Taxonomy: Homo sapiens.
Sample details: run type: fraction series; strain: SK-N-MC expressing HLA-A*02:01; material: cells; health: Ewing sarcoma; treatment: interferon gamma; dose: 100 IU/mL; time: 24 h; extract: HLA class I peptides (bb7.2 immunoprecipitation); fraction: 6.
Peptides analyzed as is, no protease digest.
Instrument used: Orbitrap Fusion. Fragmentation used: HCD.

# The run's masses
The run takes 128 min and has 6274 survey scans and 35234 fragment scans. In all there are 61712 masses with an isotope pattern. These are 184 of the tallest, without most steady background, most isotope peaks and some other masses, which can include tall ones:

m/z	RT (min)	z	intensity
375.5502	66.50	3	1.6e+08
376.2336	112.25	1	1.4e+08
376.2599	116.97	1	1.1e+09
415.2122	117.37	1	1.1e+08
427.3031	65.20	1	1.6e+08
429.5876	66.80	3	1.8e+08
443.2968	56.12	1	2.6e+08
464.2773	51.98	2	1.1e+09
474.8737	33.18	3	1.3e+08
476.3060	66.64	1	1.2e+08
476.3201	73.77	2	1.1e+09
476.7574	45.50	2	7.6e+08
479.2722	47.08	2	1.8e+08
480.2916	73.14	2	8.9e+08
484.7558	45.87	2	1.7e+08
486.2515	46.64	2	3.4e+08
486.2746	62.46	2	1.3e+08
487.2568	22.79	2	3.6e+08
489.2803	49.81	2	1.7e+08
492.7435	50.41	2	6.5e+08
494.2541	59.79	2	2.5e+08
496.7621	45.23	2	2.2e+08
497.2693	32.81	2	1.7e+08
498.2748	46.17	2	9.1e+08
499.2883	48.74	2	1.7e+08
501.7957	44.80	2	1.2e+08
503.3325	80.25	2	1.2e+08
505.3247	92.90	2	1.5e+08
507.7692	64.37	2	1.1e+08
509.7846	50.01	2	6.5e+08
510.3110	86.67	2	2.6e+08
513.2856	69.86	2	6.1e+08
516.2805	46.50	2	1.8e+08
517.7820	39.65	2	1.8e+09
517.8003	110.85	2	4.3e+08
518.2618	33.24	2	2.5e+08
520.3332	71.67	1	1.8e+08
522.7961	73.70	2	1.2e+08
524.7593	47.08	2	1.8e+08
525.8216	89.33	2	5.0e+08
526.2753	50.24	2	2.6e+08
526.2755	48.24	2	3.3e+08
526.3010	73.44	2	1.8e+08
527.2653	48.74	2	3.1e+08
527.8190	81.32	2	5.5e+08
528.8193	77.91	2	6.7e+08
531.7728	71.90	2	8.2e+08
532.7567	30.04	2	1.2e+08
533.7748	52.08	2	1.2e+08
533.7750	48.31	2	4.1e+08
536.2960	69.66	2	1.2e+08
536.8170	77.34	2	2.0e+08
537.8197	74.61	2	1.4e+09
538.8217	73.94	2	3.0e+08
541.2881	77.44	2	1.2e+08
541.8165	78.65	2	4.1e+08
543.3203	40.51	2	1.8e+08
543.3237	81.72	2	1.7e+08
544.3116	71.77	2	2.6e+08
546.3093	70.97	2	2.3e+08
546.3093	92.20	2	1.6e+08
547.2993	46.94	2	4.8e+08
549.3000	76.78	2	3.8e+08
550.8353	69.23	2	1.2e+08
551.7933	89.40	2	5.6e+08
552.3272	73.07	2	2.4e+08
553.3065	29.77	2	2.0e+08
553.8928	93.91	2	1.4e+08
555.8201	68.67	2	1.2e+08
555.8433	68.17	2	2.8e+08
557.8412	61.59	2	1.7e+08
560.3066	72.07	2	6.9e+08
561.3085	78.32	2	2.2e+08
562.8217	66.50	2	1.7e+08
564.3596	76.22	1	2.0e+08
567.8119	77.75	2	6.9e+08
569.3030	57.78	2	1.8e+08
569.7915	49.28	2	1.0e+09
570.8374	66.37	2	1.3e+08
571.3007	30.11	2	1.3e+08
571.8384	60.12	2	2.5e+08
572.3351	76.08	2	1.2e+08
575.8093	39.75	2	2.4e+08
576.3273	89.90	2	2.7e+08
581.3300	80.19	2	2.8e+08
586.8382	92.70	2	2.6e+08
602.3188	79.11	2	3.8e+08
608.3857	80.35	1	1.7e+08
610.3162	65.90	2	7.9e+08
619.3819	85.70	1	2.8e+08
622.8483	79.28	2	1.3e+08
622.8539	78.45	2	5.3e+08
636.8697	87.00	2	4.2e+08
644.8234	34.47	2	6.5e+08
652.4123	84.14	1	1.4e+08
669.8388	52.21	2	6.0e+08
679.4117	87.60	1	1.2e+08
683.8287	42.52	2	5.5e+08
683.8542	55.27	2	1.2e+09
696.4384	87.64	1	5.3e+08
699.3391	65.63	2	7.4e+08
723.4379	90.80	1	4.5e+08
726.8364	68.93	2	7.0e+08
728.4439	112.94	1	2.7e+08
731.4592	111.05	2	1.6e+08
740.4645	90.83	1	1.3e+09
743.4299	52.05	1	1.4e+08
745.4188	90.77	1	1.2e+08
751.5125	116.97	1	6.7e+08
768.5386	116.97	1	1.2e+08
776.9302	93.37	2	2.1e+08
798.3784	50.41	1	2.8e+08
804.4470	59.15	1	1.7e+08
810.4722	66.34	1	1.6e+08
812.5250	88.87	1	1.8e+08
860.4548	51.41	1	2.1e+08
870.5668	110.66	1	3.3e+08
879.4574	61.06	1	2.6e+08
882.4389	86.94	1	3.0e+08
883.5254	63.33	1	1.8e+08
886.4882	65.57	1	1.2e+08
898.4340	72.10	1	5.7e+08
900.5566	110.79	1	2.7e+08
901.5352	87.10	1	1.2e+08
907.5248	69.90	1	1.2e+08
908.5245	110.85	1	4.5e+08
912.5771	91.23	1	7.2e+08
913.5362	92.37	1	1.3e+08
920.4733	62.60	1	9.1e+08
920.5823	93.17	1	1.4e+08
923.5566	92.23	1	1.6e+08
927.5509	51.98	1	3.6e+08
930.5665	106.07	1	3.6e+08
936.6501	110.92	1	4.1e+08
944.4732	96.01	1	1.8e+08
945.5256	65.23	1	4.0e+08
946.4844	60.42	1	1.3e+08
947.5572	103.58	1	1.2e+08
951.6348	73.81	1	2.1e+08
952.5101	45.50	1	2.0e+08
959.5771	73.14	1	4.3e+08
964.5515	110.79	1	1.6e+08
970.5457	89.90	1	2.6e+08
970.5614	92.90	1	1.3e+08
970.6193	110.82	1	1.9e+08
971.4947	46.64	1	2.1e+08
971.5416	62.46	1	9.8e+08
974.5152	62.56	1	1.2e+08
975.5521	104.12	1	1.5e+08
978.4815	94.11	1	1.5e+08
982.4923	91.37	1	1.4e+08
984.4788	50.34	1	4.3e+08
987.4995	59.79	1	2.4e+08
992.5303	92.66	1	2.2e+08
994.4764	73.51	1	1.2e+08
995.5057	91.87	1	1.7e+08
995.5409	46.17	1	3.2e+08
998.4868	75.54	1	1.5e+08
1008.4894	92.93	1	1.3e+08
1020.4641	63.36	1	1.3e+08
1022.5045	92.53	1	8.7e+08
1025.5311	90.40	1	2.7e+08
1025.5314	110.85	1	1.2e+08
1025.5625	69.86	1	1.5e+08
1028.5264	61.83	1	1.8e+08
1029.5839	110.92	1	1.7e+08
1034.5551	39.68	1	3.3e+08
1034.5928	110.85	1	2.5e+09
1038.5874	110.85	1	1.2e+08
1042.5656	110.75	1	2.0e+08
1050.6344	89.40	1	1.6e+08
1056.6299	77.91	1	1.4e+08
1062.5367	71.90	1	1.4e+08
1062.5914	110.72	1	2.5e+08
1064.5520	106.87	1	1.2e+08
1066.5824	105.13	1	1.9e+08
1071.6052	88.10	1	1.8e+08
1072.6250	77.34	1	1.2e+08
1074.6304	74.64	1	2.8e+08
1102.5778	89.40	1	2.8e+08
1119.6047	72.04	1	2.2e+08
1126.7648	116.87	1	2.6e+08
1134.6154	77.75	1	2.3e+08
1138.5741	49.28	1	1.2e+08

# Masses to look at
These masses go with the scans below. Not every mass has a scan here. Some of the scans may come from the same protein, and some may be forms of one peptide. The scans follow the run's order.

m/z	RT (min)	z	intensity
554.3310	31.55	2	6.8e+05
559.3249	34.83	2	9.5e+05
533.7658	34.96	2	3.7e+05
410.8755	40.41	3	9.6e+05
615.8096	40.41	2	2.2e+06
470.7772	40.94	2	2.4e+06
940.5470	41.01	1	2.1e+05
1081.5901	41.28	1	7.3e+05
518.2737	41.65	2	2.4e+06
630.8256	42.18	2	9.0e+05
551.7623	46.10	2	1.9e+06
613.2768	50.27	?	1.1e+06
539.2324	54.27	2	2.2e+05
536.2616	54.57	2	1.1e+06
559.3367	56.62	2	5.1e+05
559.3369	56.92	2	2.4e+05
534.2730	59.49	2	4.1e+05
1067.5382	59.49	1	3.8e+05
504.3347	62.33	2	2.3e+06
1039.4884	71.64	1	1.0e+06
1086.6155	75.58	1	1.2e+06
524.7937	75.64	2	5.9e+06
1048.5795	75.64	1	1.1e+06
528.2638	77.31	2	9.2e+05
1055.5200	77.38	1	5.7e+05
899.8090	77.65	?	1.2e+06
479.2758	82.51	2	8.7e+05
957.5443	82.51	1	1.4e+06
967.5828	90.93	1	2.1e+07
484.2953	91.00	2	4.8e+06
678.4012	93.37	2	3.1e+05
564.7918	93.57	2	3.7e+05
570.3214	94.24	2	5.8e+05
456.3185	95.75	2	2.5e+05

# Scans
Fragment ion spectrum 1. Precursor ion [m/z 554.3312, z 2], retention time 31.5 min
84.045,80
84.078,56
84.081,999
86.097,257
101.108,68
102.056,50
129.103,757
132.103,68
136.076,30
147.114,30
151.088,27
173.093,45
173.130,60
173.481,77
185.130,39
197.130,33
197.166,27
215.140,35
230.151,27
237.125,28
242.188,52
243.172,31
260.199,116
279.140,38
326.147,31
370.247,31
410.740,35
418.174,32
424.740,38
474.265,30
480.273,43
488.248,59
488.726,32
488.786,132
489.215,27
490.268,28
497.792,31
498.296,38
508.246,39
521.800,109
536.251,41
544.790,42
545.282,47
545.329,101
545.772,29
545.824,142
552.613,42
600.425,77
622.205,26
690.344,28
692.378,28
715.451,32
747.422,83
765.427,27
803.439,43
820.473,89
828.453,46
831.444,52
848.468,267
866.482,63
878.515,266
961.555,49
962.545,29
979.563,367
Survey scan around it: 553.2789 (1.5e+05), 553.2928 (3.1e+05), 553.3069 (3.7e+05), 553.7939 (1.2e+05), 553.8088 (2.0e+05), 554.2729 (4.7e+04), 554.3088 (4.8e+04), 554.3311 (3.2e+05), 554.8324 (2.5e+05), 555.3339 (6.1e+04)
Leading candidate: KTYDRAIKL (0.99)
From: Disks large homolog 2 (DLG2, Q15700)
Ions assigned:
immonium K-NH3 84.08
y8 979.56
b7 848.47
y7 878.52
immonium L/I 86.10
p-NH3++ 545.82
b8++ 488.79
y2 260.20
p-H2O++ 545.33
a7 820.47
y5 600.43
y1 132.10
a1 101.11
b7-NH3 831.44
y2-H2O 242.19
y8-H2O 961.56
b8-NH3++ 480.27
TYDR internal 536.25
b4 508.25
b7++ 424.74
y6 715.45
y2-NH3 243.17
immonium Y 136.08
y8-NH3 962.55
b2 230.15

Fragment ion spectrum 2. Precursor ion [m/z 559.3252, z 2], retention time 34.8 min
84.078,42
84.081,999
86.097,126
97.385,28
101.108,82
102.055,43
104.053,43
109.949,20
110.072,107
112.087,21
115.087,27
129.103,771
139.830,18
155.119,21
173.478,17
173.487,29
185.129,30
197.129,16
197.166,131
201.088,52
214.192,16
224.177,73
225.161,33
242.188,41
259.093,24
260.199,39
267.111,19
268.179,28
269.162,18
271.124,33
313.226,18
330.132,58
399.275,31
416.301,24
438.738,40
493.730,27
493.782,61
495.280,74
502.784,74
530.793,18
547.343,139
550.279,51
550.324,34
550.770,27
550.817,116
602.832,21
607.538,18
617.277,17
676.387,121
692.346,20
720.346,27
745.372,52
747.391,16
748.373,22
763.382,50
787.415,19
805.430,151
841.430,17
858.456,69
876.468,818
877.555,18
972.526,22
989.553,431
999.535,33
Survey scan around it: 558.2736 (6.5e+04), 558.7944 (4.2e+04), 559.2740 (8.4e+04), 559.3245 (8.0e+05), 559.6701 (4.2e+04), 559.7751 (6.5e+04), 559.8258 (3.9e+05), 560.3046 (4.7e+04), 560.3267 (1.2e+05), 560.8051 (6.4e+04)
Leading candidate: KLAEEMRKL (0.99)
From: Integrin beta-5 (ITGB5, P18084)
Ions assigned:
immonium K-NH3 84.08
y7 876.47
y8 989.55
y6 805.43
y4 547.34
immonium L/I 86.10
y5 676.39
p-NH3++ 550.82
a1 101.11
y8++ 495.28
b2-H2O 224.18
b7 858.46
b8++ 493.78
AEE internal 330.13
AE internal 201.09
immonium E 102.06
immonium M 104.05
b2 242.19
y7++ 438.74
y2 260.20
p-H2O++ 550.32
b2-NH3 225.16
y3-NH3 399.28
LA internal 185.13
EE internal 259.09
y3 416.30
y8-NH3 972.53
immonium R-NH3 112.09
y6-H2O 787.42
b3 313.23
b7-NH3 841.43
a2 214.19

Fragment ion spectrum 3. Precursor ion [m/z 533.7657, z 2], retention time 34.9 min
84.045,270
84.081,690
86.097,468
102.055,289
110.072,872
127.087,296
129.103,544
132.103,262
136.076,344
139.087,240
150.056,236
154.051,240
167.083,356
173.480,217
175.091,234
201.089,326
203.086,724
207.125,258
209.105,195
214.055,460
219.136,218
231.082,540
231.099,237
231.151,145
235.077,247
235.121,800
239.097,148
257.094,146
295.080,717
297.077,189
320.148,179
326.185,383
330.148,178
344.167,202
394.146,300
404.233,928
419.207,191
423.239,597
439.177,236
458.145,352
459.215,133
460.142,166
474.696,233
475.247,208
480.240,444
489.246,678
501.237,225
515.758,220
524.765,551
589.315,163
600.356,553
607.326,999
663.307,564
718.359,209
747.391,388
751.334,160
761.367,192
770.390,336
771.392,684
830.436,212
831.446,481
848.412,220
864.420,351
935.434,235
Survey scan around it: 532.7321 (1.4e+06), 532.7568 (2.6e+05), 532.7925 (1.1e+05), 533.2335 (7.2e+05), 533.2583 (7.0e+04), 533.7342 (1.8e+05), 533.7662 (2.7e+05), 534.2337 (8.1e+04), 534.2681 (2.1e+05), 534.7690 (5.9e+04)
Leading candidate: KQFPVM[Oxidation]TEA (0.99)
From: Acyl-CoA dehydrogenase family member 10 (ACAD10, Q6JQN1)
Ions assigned:
b3 404.23
immonium K-NH3 84.08
b8++ 489.25
y6 663.31
b5 600.36
p-H2O++ 524.77
b8-H2O++ 480.24
b6 747.39
y2-H2O 201.09
immonium E 102.06
immonium E-H2O 84.05
b7-H2O 830.44
PVM[Oxidation] internal 344.17
y3 320.15

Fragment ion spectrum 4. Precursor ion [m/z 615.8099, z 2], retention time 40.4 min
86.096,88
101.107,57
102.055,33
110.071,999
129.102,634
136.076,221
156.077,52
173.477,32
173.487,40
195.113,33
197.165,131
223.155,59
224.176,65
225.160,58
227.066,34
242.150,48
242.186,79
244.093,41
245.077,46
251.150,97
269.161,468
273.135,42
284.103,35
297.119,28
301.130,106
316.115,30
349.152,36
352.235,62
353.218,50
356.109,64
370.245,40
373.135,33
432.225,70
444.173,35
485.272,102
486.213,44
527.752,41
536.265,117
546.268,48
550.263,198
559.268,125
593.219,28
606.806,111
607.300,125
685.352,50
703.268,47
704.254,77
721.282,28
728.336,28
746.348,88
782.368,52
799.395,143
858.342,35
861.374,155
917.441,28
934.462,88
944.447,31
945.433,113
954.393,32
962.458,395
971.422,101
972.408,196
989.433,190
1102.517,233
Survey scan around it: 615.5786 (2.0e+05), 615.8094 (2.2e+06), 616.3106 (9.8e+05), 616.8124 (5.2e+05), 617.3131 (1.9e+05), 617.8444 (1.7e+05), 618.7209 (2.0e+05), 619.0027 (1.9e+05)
Leading candidate: KLQDEANYHL (0.99)
From: Receptor-interacting serine/threonine-protein kinase 1 (RIPK1, Q13546)
Ions assigned:
immonium H 110.07
y2 269.16
b8 962.46
y9 1102.52
immonium Y 136.08
b9++ 550.26
y8-NH3 972.41
y8 989.43
y7 861.37
b7 799.40
p-NH3++ 607.30
b8-NH3 945.43
p-H2O++ 606.81
YH internal 301.13
b4 485.27
y8-H2O 971.42
y2-H2O 251.15
a8 934.46
y6 746.35
immonium L/I 86.10
b2 242.19
y3 432.23
b2-H2O 224.18
b3-H2O 352.24
b2-NH3 225.16
a1 101.11
b7-NH3 782.37
b3-NH3 353.22
b6 685.35
LQ internal 242.15
y4 546.27
DE internal 245.08
y8-H2O++ 486.21
YH-CO internal 273.14
QD internal 244.09
b3 370.25
ANY internal 349.15
QDEA internal 444.17
DE-H2O internal 227.07
QDE internal 373.14
immonium E 102.06
b8-H2O 944.45
DEA internal 316.12
y6-H2O 728.34

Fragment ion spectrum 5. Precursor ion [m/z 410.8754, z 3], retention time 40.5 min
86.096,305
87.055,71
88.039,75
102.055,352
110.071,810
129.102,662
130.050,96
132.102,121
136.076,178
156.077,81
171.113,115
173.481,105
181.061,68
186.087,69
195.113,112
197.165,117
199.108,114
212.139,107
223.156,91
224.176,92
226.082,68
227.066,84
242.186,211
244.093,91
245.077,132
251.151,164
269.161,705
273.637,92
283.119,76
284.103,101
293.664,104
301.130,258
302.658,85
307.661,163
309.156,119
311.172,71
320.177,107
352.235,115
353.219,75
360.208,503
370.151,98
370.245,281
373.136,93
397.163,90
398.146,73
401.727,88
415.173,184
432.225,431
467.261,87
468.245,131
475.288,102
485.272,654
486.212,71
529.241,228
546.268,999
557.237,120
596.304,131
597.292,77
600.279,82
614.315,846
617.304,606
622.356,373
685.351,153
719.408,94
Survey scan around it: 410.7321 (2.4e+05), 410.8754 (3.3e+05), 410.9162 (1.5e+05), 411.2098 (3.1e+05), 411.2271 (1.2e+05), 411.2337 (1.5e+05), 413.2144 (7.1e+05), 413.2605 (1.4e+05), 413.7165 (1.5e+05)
Same neutral mass as scan 4, at another charge and at about the same time. Shared peaks include that scan's b2, b3, b4, b6, y2, y3 and y4.
Leading candidate: KLQDEANYHL (0.99)
From: Receptor-interacting serine/threonine-protein kinase 1 (RIPK1, Q13546)
Ions assigned:
y4 546.27
b5 614.32
immonium H 110.07
y2 269.16
b4 485.27
y5 617.30
y3 432.23
immonium E 102.06
immonium L/I 86.10
b3 370.25
YH internal 301.13
y4-NH3 529.24
b2 242.19
NYH internal 415.17
immonium Y 136.08
y2-H2O 251.15
b5++ 307.66
b6 685.35
DE internal 245.08
b4-NH3 468.25
b5-H2O 596.30
y1 132.10
y5++ 309.16
b3-H2O 352.24
QDE internal 373.14
y4++ 273.64
b2-H2O 224.18
QD internal 244.09
b4-H2O 467.26
DE-H2O internal 227.07
y5-NH3 600.28
b5-NH3 597.29
immonium D 88.04
b3-NH3 353.22
immonium N 87.06
y8-H2O++ 486.21
AN internal 186.09

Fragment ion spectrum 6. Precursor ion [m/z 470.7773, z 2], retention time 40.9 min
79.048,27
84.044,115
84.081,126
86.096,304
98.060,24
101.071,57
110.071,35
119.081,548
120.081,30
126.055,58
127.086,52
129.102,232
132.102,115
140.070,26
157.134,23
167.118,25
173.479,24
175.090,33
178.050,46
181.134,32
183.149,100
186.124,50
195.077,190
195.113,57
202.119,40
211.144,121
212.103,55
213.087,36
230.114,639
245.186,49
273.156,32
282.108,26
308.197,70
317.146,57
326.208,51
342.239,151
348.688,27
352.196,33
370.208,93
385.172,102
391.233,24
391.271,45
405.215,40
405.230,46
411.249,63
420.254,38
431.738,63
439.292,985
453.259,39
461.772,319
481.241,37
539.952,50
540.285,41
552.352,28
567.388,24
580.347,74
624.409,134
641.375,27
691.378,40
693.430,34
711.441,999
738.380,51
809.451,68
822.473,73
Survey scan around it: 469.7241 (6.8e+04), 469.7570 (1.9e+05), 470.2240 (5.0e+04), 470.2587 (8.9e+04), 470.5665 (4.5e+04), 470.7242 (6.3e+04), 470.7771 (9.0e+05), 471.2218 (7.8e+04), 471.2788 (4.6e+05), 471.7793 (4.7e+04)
Leading candidate: TQSGKPPLL (0.99)
From: ATP-dependent RNA helicase DDX24 (DDX24, Q9GZR7)
Ions assigned:
y7 711.44
y4 439.29
b2 230.11
p-H2O++ 461.77
immonium L/I 86.10
y3 342.24
y6 624.41
immonium K-NH3 84.08
PL internal 211.14
immonium Q-NH3 84.04
y1 132.10
PL-CO internal 183.15
SGKP internal 370.21
y8-NH3 822.47
PPL internal 308.20
b8 809.45
y8-H2O++ 411.25
PP internal 195.11
immonium Q 101.07
b3 317.15
b2-H2O 212.10
GK internal 186.12
y2 245.19
b8++ 405.23
a2 202.12
y8++ 420.25
b2-NH3 213.09
y7-H2O 693.43
SGK internal 273.16
b7++ 348.69
PP-CO internal 167.12
y5 567.39

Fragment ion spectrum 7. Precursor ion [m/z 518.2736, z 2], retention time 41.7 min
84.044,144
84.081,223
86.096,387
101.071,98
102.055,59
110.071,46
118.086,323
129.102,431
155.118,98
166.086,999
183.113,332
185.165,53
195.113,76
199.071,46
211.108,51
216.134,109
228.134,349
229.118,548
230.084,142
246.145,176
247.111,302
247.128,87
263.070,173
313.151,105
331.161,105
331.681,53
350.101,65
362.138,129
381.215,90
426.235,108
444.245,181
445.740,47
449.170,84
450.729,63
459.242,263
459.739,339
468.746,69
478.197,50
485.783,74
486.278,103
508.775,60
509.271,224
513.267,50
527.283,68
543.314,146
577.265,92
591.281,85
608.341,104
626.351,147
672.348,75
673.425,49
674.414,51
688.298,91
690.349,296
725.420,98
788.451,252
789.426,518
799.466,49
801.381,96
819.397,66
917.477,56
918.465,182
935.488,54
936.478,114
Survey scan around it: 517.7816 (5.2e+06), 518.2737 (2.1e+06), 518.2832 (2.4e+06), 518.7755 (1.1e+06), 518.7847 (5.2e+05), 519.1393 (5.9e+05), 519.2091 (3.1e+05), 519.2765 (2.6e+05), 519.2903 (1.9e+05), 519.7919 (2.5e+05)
Leading candidate: KLVSDEM[Oxidation]VV (0.95)
From: Adenylate kinase 2, mitochondrial (AK2, P54819)
Ions assigned:
immonium L/I 86.10
b8++ 459.74
y1 118.09
p-H2O++ 509.27
immonium K-NH3 84.08
b8 918.47
b5 543.31
immonium E-H2O 84.04
p-CH4SO++ 486.28
b7-H2O 801.38
b6 672.35
b7 819.40
b8-H2O++ 450.73
immonium E 102.06
Probable co-eluting peptide: VM[Oxidation]DSKIVQV, charge 2, m/z 517.78; its peaks: y2 246.15, b2 247.11, b3 362.14, b4 449.17, b5 577.27, y6 673.43, b6 690.35, y7 788.45, b8 917.48, y8 935.49

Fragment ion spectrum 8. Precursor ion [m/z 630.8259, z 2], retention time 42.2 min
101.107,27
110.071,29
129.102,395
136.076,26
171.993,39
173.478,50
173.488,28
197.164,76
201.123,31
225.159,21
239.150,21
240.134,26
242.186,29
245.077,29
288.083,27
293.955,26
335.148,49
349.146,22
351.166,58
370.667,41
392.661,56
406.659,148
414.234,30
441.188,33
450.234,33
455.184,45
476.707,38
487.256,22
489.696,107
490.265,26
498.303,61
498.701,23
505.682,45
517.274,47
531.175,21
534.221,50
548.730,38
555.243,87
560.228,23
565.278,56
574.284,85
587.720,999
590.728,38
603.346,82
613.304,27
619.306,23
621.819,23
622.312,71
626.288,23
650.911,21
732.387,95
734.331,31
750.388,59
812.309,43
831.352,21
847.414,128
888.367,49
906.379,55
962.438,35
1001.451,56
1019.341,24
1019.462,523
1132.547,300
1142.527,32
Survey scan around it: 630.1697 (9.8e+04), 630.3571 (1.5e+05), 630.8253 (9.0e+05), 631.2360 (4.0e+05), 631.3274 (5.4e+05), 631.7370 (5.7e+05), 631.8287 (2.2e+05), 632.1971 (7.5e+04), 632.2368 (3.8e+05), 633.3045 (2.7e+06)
Leading candidate: KLGDDEVRTDL (0.99)
From: Caprin-1 (CAPRIN1, Q14444)
Ions assigned:
y9 1019.46
y10 1132.55
y7 847.41
y6 732.39
y5 603.35
p-NH3++ 622.31
b10++ 565.28
y9-H2O 1001.45
y8 962.44
b4 414.23
b2 242.19
GDD internal 288.08
a1 101.11
p-H2O++ 621.82
y4-NH3 487.26
b2-NH3 225.16

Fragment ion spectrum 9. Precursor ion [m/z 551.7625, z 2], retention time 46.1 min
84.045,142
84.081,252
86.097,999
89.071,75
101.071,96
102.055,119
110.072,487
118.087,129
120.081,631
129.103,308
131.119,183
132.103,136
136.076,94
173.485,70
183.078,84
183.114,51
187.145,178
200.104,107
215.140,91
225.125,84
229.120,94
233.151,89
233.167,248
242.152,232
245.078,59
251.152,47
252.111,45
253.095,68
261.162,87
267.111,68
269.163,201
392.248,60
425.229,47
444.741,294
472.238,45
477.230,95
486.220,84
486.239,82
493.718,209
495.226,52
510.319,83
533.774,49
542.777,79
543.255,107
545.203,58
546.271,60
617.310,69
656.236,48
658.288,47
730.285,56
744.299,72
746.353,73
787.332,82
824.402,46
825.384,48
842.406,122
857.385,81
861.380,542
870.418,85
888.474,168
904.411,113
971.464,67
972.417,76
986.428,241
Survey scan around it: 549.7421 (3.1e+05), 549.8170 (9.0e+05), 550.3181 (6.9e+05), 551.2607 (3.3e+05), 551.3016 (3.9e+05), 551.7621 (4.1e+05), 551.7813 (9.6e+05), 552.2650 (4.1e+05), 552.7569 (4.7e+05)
Against scan 5, this peptide measures about 128.09 Da lighter. Shared peaks include scan 5's y1, y2, y4 and y5. Moved by the same mass: that scan's b3 to 242.15 (b2 here), b5 to 486.22 (b4 here).
Leading candidate: LQDEANYHL (0.99)
From: Receptor-interacting serine/threonine-protein kinase 1 (RIPK1, Q13546)
Ions assigned:
immonium L/I 86.10
y7 861.38
immonium H 110.07
b2 242.15
y2 269.16
immonium E-H2O 84.05
y1 132.10
immonium E 102.06
p-NH3++ 543.26
immonium Q 101.07
immonium Y 136.08
b2-NH3 225.13
b4 486.22
y8-NH3 972.42
y6 746.35
y5 617.31
y4 546.27
y8++ 495.23
y2-H2O 251.15
Probable co-eluting peptide: AQYEHDLEV, charge 2, m/z 552.25; its peaks: y1 118.09, b2 200.10, b6 744.30, b7 857.39, y7 904.41, b8 986.43

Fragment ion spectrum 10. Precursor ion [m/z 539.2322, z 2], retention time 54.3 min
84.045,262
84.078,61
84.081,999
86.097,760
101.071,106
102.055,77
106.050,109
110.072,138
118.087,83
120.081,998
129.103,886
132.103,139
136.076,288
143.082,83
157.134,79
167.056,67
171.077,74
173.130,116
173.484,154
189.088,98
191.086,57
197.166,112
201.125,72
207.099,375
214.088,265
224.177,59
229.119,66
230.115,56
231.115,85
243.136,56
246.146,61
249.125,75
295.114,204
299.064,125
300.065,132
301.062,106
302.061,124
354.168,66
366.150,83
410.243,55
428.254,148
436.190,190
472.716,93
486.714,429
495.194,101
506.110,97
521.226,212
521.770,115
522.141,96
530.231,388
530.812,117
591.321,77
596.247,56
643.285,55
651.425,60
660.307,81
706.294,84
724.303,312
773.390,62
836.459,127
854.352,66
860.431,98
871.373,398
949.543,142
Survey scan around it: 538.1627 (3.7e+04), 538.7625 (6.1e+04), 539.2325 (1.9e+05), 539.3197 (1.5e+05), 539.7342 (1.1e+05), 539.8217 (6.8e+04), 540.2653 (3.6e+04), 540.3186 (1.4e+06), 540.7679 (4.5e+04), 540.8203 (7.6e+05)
Leading candidate: FM[Oxidation]AETQFTS (0.99)
From: Caprin-1 (CAPRIN1, Q14444)
Ions assigned:
immonium F 120.08
b7 871.37
p-H2O++ 530.23
y2 207.10
b6 724.30
immonium E-H2O 84.05
b2 295.11
y1 106.05
immonium Q 101.07
b4 495.19
y2-H2O 189.09
b2-CH4SO 231.12
b6-H2O 706.29
b3 366.15
b6-CH4SO 660.31
immonium E 102.06
b7-NH3 854.35
y3 354.17
b5 596.25

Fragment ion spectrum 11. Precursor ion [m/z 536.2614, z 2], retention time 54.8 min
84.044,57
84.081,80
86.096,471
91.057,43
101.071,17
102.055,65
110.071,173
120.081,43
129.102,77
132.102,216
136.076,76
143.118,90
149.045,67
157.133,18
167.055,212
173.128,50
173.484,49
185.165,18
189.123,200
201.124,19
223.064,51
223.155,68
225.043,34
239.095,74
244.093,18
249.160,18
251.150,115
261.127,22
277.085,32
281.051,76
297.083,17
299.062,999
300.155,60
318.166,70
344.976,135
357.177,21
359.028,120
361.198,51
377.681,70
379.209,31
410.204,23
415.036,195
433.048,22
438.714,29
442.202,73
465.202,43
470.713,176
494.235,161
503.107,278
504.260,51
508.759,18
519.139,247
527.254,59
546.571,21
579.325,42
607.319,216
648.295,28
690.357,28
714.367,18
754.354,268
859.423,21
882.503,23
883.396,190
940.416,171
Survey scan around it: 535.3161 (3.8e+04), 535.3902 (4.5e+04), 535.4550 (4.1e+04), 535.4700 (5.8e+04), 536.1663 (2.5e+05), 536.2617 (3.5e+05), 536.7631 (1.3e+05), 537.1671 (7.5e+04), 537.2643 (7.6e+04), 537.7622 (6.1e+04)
Leading candidate: HLQDLM[Oxidation]EGL (0.99)
From: DNA topoisomerase 1 (TOP1, P11387)
Ions assigned:
immonium L/I 86.10
b6 754.35
b5 607.32
y1 132.10
y2 189.12
b7 883.40
b8++ 470.71
immonium H 110.07
b8 940.42
b4 494.24
b2 251.15
b7++ 442.20
y3 318.17
b6++ 377.68
a2 223.16
immonium E 102.06
y3-H2O 300.16
p-H2O++ 527.25
immonium E-H2O 84.04
b3-H2O 361.20
p-CH4SO++ 504.26
y4 465.20
a5 579.33
M[Oxidation]E internal 277.09
b3 379.21
b6-CH4SO 690.36
LM[Oxidation] internal 261.13
LQD internal 357.18
QD internal 244.09
immonium Q 101.07

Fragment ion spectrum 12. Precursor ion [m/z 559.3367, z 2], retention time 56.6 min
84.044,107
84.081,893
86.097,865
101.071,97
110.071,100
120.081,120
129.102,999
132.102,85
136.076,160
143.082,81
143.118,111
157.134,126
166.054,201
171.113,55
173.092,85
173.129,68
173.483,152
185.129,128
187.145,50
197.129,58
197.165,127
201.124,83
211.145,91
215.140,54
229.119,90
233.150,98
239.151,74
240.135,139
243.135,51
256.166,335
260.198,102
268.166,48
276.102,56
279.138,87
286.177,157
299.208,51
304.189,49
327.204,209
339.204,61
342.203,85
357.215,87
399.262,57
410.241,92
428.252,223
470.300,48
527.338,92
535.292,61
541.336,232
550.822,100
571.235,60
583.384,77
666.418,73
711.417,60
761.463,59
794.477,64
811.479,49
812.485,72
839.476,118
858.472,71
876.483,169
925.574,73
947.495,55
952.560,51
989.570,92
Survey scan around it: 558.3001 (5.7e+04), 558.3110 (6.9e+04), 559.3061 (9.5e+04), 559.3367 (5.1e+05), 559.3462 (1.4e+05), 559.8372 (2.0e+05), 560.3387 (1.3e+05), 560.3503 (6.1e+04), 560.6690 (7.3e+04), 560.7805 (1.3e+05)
Leading candidate: KLDLLM[Oxidation]QKI (0.99)
From: ATP-dependent RNA helicase DDX24 (DDX24, Q9GZR7)
Ions assigned:
immonium K-NH3 84.08
immonium L/I 86.10
y7 876.48
immonium Q-NH3 84.04
y2 260.20
p-NH3++ 550.82
immonium Q 101.07
p-CH4SO++ 527.34
y8 989.57
b3 357.22
y1 132.10
LDL internal 342.20
b5 583.38
b6-CH4SO 666.42
y8-CH4SO 925.57
y7-CH4SO 812.49
b7 858.47
b7-CH4SO 794.48
b3-H2O 339.20
y4 535.29
y6 761.46
b4 470.30

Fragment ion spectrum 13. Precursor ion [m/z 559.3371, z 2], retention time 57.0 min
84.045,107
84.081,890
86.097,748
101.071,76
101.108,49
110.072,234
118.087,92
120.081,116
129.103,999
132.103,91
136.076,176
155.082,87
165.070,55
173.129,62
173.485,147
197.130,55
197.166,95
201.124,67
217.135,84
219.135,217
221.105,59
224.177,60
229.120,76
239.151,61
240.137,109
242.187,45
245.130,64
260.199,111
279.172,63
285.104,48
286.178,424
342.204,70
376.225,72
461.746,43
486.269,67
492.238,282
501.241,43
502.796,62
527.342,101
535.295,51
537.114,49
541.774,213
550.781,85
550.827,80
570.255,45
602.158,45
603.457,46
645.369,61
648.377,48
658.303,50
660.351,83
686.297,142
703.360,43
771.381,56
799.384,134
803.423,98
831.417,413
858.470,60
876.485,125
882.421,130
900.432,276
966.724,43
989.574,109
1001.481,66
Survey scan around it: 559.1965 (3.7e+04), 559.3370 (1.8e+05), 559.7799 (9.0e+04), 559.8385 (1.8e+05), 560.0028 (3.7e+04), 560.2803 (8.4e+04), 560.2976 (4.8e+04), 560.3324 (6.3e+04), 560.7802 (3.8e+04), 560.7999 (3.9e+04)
The same precursor as scan 12 and at about the same time. The peaks in common include scan 12's b7, y1, y2, y4, y7 and y8.
Leading candidate: KLDLLM[Oxidation]QKI (0.99)
From: ATP-dependent RNA helicase DDX24 (DDX24, Q9GZR7)
Ions assigned:
immonium K-NH3 84.08
immonium L/I 86.10
y7 876.49
y2 260.20
y8 989.57
immonium Q-NH3 84.05
p-CH4SO++ 527.34
y1 132.10
p-NH3++ 550.83
immonium Q 101.07
b2-H2O 224.18
b7 858.47
y4 535.30
a1 101.11
y5 648.38
b2 242.19

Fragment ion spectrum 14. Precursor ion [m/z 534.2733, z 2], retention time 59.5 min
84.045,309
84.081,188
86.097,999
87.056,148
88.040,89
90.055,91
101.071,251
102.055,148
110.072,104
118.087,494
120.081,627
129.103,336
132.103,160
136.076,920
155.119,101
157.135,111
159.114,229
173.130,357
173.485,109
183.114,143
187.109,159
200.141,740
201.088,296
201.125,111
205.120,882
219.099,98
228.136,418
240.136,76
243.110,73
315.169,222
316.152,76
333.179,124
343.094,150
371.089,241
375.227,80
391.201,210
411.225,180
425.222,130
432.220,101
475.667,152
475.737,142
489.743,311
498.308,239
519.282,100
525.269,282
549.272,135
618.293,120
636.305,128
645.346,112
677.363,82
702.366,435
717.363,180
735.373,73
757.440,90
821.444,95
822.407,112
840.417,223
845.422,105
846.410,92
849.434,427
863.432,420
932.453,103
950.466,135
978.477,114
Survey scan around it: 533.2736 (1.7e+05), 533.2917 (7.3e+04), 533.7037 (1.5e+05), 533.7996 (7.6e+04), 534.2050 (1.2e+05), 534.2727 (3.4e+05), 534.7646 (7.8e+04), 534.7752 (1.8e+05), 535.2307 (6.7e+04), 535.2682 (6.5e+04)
Leading candidate: NLYGTSVQSV (0.99)
From: Disks large homolog 2 (DLG2, Q15700)
Ions assigned:
immonium L/I 86.10
immonium Y 136.08
y2 205.12
a2 200.14
y1 118.09
b8 863.43
b2 228.14
immonium Q-NH3 84.05
p-H2O++ 525.27
immonium Q 101.07
y8 840.42
y3-H2O 315.17
b3 391.20
b7-H2O 717.36
y2-H2O 187.11
a1 87.06
b9 950.47
b5 549.27
b6 636.31
y3 333.18
b6-H2O 618.29
y8-H2O 822.41
b8-H2O 845.42
b9-H2O 932.45
y5 519.28
b8-NH3 846.41
y3-NH3 316.15
b7 735.37

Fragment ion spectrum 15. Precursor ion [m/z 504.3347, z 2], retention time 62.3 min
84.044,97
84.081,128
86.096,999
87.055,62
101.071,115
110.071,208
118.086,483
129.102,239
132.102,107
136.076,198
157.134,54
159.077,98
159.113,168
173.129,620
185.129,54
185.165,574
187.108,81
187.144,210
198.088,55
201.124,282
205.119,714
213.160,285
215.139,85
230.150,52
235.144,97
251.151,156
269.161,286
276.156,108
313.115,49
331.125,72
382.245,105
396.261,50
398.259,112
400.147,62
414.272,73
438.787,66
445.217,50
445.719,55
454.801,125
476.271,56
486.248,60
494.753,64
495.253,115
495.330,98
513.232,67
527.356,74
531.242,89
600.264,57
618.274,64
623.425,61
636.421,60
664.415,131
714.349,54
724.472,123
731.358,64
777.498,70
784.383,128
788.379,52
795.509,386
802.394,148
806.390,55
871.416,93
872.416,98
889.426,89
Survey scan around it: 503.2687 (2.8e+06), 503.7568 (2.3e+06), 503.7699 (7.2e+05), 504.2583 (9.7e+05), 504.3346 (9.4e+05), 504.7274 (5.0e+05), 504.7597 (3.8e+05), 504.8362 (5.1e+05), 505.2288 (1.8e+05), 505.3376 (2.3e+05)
Leading candidate: VLATKILHL (0.99)
From: Coatomer subunit gamma-2 (COPG2, Q9UBF2)
Ions assigned:
immonium L/I 86.10
a2 185.17
y7 795.51
y2 269.16
b2 213.16
immonium H 110.07
y2-H2O 251.15
immonium K-NH3 84.08
y8++ 454.80
y6 724.47
y7++ 398.26
y1 132.10
y3 382.25
y4 495.33
LATK internal 414.27
y7-H2O 777.50
b8++ 438.79
y5 623.43
Probable co-eluting peptide: SLSDQSLASV, charge 2, m/z 503.76; its peaks: y1 118.09, b2 201.12, y2 205.12, y3 276.16, y5 476.27, b5 531.24, b6 618.27, b7 731.36, b8 802.39, y8 806.39, b9 889.43

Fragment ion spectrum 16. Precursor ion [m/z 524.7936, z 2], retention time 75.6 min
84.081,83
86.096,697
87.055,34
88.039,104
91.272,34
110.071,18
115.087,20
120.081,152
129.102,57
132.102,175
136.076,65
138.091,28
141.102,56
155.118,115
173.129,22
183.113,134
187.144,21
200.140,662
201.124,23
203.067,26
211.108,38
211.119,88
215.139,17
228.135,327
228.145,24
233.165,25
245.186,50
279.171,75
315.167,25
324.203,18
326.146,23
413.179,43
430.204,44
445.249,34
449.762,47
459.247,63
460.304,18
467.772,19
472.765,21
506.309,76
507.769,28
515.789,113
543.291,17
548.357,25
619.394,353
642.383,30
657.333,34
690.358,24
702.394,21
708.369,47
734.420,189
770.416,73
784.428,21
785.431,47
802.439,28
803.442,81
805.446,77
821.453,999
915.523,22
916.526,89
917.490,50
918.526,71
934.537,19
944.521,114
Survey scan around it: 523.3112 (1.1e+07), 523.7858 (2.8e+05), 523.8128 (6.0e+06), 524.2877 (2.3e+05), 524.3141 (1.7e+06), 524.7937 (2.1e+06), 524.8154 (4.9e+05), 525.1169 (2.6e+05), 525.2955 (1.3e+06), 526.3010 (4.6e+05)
Leading candidate: NLSDARIFI (0.99)
From: Dolichyl-diphosphooligosaccharide--protein glycosyltransferase subunit STT3A (STT3A, P46977)
Ions assigned:
y7 821.45
immonium L/I 86.10
a2 200.14
y5 619.39
b2 228.14
y6 734.42
y1 132.10
immonium F 120.08
LS-H2O internal 183.11
p-H2O++ 515.79
immonium D 88.04
y8-H2O 916.53
y7-H2O 803.44
y2 279.17
b7 770.42
b8++ 459.25
b8 917.49
SDAR internal 430.20
b2-NH3 211.11
b6 657.33
a1 87.06
SD internal 203.07
b3 315.17
y4 548.36
AR internal 228.15
LS internal 201.12
LS-CO internal 173.13
y8 934.54
y8++ 467.77

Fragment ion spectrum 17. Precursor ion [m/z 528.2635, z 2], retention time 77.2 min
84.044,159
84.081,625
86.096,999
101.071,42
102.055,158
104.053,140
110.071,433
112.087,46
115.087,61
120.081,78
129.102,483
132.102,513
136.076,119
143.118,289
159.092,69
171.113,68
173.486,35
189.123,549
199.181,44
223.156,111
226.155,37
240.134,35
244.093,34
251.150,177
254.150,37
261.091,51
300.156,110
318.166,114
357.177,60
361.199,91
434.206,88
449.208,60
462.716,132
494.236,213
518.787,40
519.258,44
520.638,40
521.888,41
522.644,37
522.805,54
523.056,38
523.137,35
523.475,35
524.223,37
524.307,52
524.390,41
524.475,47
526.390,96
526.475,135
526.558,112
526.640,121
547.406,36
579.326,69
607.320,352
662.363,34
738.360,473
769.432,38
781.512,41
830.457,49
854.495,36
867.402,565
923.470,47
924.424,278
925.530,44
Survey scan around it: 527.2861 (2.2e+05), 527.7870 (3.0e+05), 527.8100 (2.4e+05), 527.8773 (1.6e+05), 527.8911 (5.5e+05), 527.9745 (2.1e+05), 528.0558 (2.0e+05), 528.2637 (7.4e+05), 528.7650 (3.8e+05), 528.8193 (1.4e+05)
Compared with scan 11, the neutral mass is about 16.00 Da lighter. Recurring here: that scan's b2, b4, b5, y1, y2 and y3. Shifted by that mass, divided by the ion's charge: scan 11's b6 to 738.36, b7 to 867.40, b7++ to 434.21, b8 to 924.42, b8++ to 462.72.
Leading candidate: HLQDLMEGL (0.99)
From: DNA topoisomerase 1 (TOP1, P11387)
Ions assigned:
immonium L/I 86.10
b7 867.40
y2 189.12
y1 132.10
b6 738.36
immonium H 110.07
b5 607.32
b8 924.42
b4 494.24
b2 251.15
immonium E-H2O 84.04
immonium E 102.06
immonium M 104.05
b8++ 462.72
y3 318.17
a2 223.16
y3-H2O 300.16
b3-H2O 361.20
b7++ 434.21
a5 579.33
y2-H2O 171.11
y4 449.21
LQD internal 357.18
ME internal 261.09
p-H2O++ 519.26
immonium Q 101.07
QD internal 244.09

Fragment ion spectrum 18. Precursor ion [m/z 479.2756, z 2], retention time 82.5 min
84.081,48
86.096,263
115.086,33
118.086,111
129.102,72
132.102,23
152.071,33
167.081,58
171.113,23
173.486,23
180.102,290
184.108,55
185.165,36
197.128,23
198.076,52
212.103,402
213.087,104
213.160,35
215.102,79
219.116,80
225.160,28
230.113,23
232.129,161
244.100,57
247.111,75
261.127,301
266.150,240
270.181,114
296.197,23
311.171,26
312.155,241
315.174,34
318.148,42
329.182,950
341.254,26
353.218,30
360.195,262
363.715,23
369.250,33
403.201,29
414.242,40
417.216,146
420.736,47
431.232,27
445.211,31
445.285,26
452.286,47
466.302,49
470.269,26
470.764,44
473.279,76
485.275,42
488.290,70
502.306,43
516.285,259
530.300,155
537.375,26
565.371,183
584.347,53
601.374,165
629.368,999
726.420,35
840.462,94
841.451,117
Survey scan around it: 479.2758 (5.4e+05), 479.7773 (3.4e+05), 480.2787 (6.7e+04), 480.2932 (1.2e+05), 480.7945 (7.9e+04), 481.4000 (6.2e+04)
Leading candidate: IM[Oxidation]VIGVPNV (0.99)
From: Mitochondrial ribosome-associated GTPase 1 (MTG1, Q9BT17)
Ions assigned:
b6 629.37
y3 329.18
PN internal 212.10
b2 261.13
immonium L/I 86.10
b3 360.20
y3-NH3 312.16
b6-CH4SO 565.37
a6 601.37
y2 232.13
b5 530.30
M[Oxidation]VIG internal 417.22
VIG internal 270.18
y1 118.09
b8 840.46
M[Oxidation]V-CO internal 219.12
y2-NH3 215.10
b4 473.28
M[Oxidation]V internal 247.11
PN-CO internal 184.11
b5-CH4SO 466.30
p-NH3++ 470.76
a5 502.31
y5 485.28
VI-CO internal 185.17
VI internal 213.16
b7 726.42
VIGV internal 369.25
y3-H2O 311.17
p-H2O++ 470.27
a4 445.29
b2-CH4SO 197.13
IG internal 171.11
b3-CH4SO 296.20

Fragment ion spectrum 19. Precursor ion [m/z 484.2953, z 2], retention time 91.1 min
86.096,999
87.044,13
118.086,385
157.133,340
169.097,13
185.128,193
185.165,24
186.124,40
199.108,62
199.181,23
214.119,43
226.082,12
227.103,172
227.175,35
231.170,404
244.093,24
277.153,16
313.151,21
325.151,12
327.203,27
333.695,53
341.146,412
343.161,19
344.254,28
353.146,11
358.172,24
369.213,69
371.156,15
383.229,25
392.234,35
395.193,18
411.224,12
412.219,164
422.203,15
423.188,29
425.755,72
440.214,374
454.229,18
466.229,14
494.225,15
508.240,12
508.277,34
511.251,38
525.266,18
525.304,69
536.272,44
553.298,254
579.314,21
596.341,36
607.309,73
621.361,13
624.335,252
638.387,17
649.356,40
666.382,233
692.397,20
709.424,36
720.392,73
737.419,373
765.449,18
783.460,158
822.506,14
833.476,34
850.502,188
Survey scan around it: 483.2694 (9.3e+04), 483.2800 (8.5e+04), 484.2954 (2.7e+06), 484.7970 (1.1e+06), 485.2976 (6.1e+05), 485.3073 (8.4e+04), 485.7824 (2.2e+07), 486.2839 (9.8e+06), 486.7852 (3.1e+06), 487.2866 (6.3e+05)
Leading candidate: ALPENVILV (0.99)
From: Phosphofurin acidic cluster sorting protein 1 (PACS1, Q6VY07)
Ions assigned:
immonium L/I 86.10
PEN internal 341.15
y2 231.17
y1 118.09
PENV internal 440.21
b7 737.42
a2 157.13
PENVI internal 553.30
b6 624.34
PENVIL internal 666.38
b2 185.13
b8 850.50
PE internal 227.10
y7 783.46
b6-NH3 607.31
b7-NH3 720.39
PE-CO internal 199.11
NV internal 214.12
NV-CO internal 186.12
a7 709.42
a6 596.34
IL internal 227.18
b8-NH3 833.48
y3 344.25
NVI internal 327.20
a4 383.23
EN internal 244.09
IL-CO internal 199.18
ENV internal 343.16
b5 525.27
y7-H2O 765.45
LPEN internal 454.23
a8 822.51
EN-H2O internal 226.08
b4 411.22
ENV-H2O internal 325.15
b5-NH3 508.24

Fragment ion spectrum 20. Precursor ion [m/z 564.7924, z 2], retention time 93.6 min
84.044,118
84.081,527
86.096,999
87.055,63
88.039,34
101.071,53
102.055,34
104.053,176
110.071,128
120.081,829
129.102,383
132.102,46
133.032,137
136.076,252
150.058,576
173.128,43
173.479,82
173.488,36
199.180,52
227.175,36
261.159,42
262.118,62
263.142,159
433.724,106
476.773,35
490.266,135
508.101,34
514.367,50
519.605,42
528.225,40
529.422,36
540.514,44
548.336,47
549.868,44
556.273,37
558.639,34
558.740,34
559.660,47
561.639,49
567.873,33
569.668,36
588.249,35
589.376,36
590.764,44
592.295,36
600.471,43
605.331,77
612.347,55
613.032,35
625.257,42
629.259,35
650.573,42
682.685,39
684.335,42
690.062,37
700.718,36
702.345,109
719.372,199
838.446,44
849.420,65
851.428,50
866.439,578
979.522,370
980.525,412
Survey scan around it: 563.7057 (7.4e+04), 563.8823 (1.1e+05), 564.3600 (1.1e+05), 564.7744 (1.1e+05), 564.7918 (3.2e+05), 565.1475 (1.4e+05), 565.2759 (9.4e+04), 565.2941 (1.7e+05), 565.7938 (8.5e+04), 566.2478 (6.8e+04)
Leading candidate: KLTDFNFLM (0.99)
From: Protein kinase C alpha type (PRKCA, P17252) (or a close relative)
Ions assigned:
immonium L/I 86.10
immonium F 120.08
b7 866.44
y1 150.06
immonium K-NH3 84.08
b8 isotope 980.53
b8 979.52
b6 719.37
immonium M 104.05
y2 263.14
b8++ 490.27
b6-NH3 702.35
b7++ 433.72
b5 605.33
b7-NH3 849.42
immonium N 87.06
FN internal 262.12
a7 838.45
FL internal 261.16
p-NH3++ 556.27
immonium D 88.04

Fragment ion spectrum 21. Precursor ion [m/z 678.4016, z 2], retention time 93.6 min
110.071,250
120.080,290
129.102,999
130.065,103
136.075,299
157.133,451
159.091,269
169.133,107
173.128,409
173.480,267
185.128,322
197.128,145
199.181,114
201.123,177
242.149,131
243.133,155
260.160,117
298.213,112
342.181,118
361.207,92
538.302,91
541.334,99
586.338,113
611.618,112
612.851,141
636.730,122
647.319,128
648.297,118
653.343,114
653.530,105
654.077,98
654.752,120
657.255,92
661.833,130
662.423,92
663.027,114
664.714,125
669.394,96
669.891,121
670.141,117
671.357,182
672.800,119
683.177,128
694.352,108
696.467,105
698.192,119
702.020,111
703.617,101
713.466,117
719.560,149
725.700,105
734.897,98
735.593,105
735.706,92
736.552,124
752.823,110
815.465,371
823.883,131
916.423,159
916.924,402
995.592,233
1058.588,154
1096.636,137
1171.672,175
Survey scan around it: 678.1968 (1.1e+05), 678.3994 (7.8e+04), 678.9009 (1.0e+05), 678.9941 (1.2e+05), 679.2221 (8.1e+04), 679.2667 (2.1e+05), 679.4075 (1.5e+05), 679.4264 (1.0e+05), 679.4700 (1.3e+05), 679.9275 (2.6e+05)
Leading candidate: ALLDKPPFLTQL (0.99)
From: Protein kinase C alpha type (PRKCA, P17252)
Ions assigned:
a2 157.13
y7 815.47
b2 185.13
immonium F 120.08
b9 995.59
y10 1171.67
y2-NH3 243.13
y9 1058.59
b11++ 612.85
b10 1096.64
y2-H2O 242.15
p-NH3++ 669.89
PPF internal 342.18
y2 260.16
y10++ 586.34
b3 298.21
b5 541.33
p-H2O++ 669.39
y3 361.21

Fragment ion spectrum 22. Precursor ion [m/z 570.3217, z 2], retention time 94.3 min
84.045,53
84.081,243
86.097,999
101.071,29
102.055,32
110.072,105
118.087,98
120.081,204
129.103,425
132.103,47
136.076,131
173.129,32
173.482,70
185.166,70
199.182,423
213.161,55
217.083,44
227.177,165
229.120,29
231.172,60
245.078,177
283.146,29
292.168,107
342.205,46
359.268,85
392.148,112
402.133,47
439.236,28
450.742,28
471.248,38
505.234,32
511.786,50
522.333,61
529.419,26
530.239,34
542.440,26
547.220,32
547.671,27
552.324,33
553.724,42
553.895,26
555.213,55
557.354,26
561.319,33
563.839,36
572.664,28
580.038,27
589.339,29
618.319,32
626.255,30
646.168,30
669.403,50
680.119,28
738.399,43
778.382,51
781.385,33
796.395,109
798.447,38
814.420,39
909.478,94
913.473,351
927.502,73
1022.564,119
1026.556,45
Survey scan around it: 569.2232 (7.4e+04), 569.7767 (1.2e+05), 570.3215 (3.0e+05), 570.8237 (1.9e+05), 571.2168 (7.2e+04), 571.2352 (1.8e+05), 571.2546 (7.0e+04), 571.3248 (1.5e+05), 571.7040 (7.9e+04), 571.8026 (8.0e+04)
Leading candidate: LLDEFYKLV (0.99)
From: Caprin-1 (CAPRIN1, Q14444)
Ions assigned:
immonium L/I 86.10
a2 199.18
y7 913.47
immonium K-NH3 84.08
immonium F 120.08
DE internal 245.08
b2 227.18
immonium Y 136.08
b8 1022.56
DEF internal 392.15
YK internal 292.17
y1 118.09
b7 909.48
y3 359.27
y4 522.33
y2 231.17
y2-H2O 213.16
DEFY internal 555.21
immonium E-H2O 84.05
y5 669.40
b8++ 511.79
b3 342.21
y8 1026.56
DE-CO internal 217.08
y6 798.45
b4 471.25
p-H2O++ 561.32
FYKL internal 552.32
b6 781.39
LDEF internal 505.23
b5 618.32
immonium E 102.06
LD internal 229.12
FYK internal 439.24

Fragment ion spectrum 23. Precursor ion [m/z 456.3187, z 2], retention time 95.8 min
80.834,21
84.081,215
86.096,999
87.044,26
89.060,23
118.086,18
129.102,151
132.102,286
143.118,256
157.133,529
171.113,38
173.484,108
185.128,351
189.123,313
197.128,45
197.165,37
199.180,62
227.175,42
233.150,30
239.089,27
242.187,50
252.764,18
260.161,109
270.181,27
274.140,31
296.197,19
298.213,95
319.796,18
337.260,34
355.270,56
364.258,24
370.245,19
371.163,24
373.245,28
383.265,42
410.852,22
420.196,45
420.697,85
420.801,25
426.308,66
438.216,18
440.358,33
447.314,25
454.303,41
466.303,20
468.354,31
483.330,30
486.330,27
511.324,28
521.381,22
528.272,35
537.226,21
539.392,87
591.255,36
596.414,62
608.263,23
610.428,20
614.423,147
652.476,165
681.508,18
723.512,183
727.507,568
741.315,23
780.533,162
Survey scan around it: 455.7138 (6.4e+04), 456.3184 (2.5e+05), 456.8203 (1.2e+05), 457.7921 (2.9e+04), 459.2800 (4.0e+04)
Leading candidate: ALLKLLAGL (0.99)
From: Selenide, water dikinase 2 (SEPHS2, Q99611)
Ions assigned:
immonium L/I 86.10
y7 727.51
a2 157.13
b2 185.13
y2 189.12
y1 132.10
immonium K-NH3 84.08
b7 723.51
b6 652.48
b8 780.53
y6 614.42
y3 260.16
b3 298.21
b5 539.39
b4 426.31
LL-CO internal 199.18
LLK internal 355.27
LK internal 242.19
LL internal 227.18
y2-H2O 171.11
LLKL internal 468.35
y4 373.25
y5 486.33
p-H2O++ 447.31
y8++ 420.80
y7++ 364.26
b5-H2O 521.38

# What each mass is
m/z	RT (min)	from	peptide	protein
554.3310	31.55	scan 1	KTYDRAIKL	DLG2
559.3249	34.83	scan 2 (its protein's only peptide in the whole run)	KLAEEMRKL	ITGB5 (rests on one peptide)
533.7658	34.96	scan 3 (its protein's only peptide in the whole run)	KQFPVM[Oxidation]TEA	ACAD10 (rests on one peptide)
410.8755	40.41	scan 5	KLQDEANYHL	RIPK1
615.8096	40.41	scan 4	KLQDEANYHL	RIPK1
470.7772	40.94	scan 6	TQSGKPPLL	DDX24
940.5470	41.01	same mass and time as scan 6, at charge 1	TQSGKPPLL	DDX24
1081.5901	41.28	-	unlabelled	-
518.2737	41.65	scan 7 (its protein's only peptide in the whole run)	KLVSDEM[Oxidation]VV	AK2 (rests on one peptide)
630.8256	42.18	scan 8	KLGDDEVRTDL	CAPRIN1
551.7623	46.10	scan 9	LQDEANYHL	RIPK1
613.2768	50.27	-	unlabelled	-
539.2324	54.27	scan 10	FM[Oxidation]AETQFTS	CAPRIN1
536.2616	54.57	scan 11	HLQDLM[Oxidation]EGL	TOP1
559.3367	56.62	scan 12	KLDLLM[Oxidation]QKI	DDX24
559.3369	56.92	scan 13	KLDLLM[Oxidation]QKI	DDX24
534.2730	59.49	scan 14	NLYGTSVQSV	DLG2
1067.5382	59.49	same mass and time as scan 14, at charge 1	NLYGTSVQSV	DLG2
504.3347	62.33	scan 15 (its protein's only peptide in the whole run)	VLATKILHL	COPG2 (rests on one peptide)
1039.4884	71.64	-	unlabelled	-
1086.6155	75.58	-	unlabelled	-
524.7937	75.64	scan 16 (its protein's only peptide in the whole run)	NLSDARIFI	STT3A (rests on one peptide)
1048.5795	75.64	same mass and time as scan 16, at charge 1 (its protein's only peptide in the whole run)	NLSDARIFI	STT3A (rests on one peptide)
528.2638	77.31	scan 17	HLQDLMEGL	TOP1
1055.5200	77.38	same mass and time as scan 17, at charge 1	HLQDLMEGL	TOP1
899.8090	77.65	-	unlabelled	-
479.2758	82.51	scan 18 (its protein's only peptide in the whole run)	IM[Oxidation]VIGVPNV	MTG1 (rests on one peptide)
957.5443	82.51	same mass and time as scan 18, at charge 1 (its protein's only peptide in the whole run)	IM[Oxidation]VIGVPNV	MTG1 (rests on one peptide)
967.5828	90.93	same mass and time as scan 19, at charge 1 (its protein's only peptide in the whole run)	ALPENVILV	PACS1 (rests on one peptide)
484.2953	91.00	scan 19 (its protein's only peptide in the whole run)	ALPENVILV	PACS1 (rests on one peptide)
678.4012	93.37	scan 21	ALLDKPPFLTQL	PRKCA
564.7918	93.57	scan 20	KLTDFNFLM	PRKCA (or a close relative)
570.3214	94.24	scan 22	LLDEFYKLV	CAPRIN1
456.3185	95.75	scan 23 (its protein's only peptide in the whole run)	ALLKLLAGL	SEPHS2 (rests on one peptide)

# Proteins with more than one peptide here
- Scans 1 and 14: 2 peptides of Disks large homolog 2 (DLG2, Q15700). These scans cover residues 753-762 and 818-826 of its 870 residues.
- Scans 4, 5 and 9: 2 peptides of Receptor-interacting serine/threonine-protein kinase 1 (RIPK1, Q13546). These scans cover residues 377-386 of its 671 residues.
- Scans 6, 12 and 13: 2 peptides of ATP-dependent RNA helicase DDX24 (DDX24, Q9GZR7). These scans cover residues 534-542 and 811-819 of its 859 residues.
- Scans 8, 10 and 22: 3 peptides of Caprin-1 (CAPRIN1, Q14444). These scans cover residues 158-168, 185-193 and 299-307 of its 709 residues.
- Scans 20 and 21: 2 peptides of Protein kinase C alpha type (PRKCA, P17252). These scans cover residues 335-343 and 392-403 of its 672 residues. 1 of the peptides could also come from a close relative.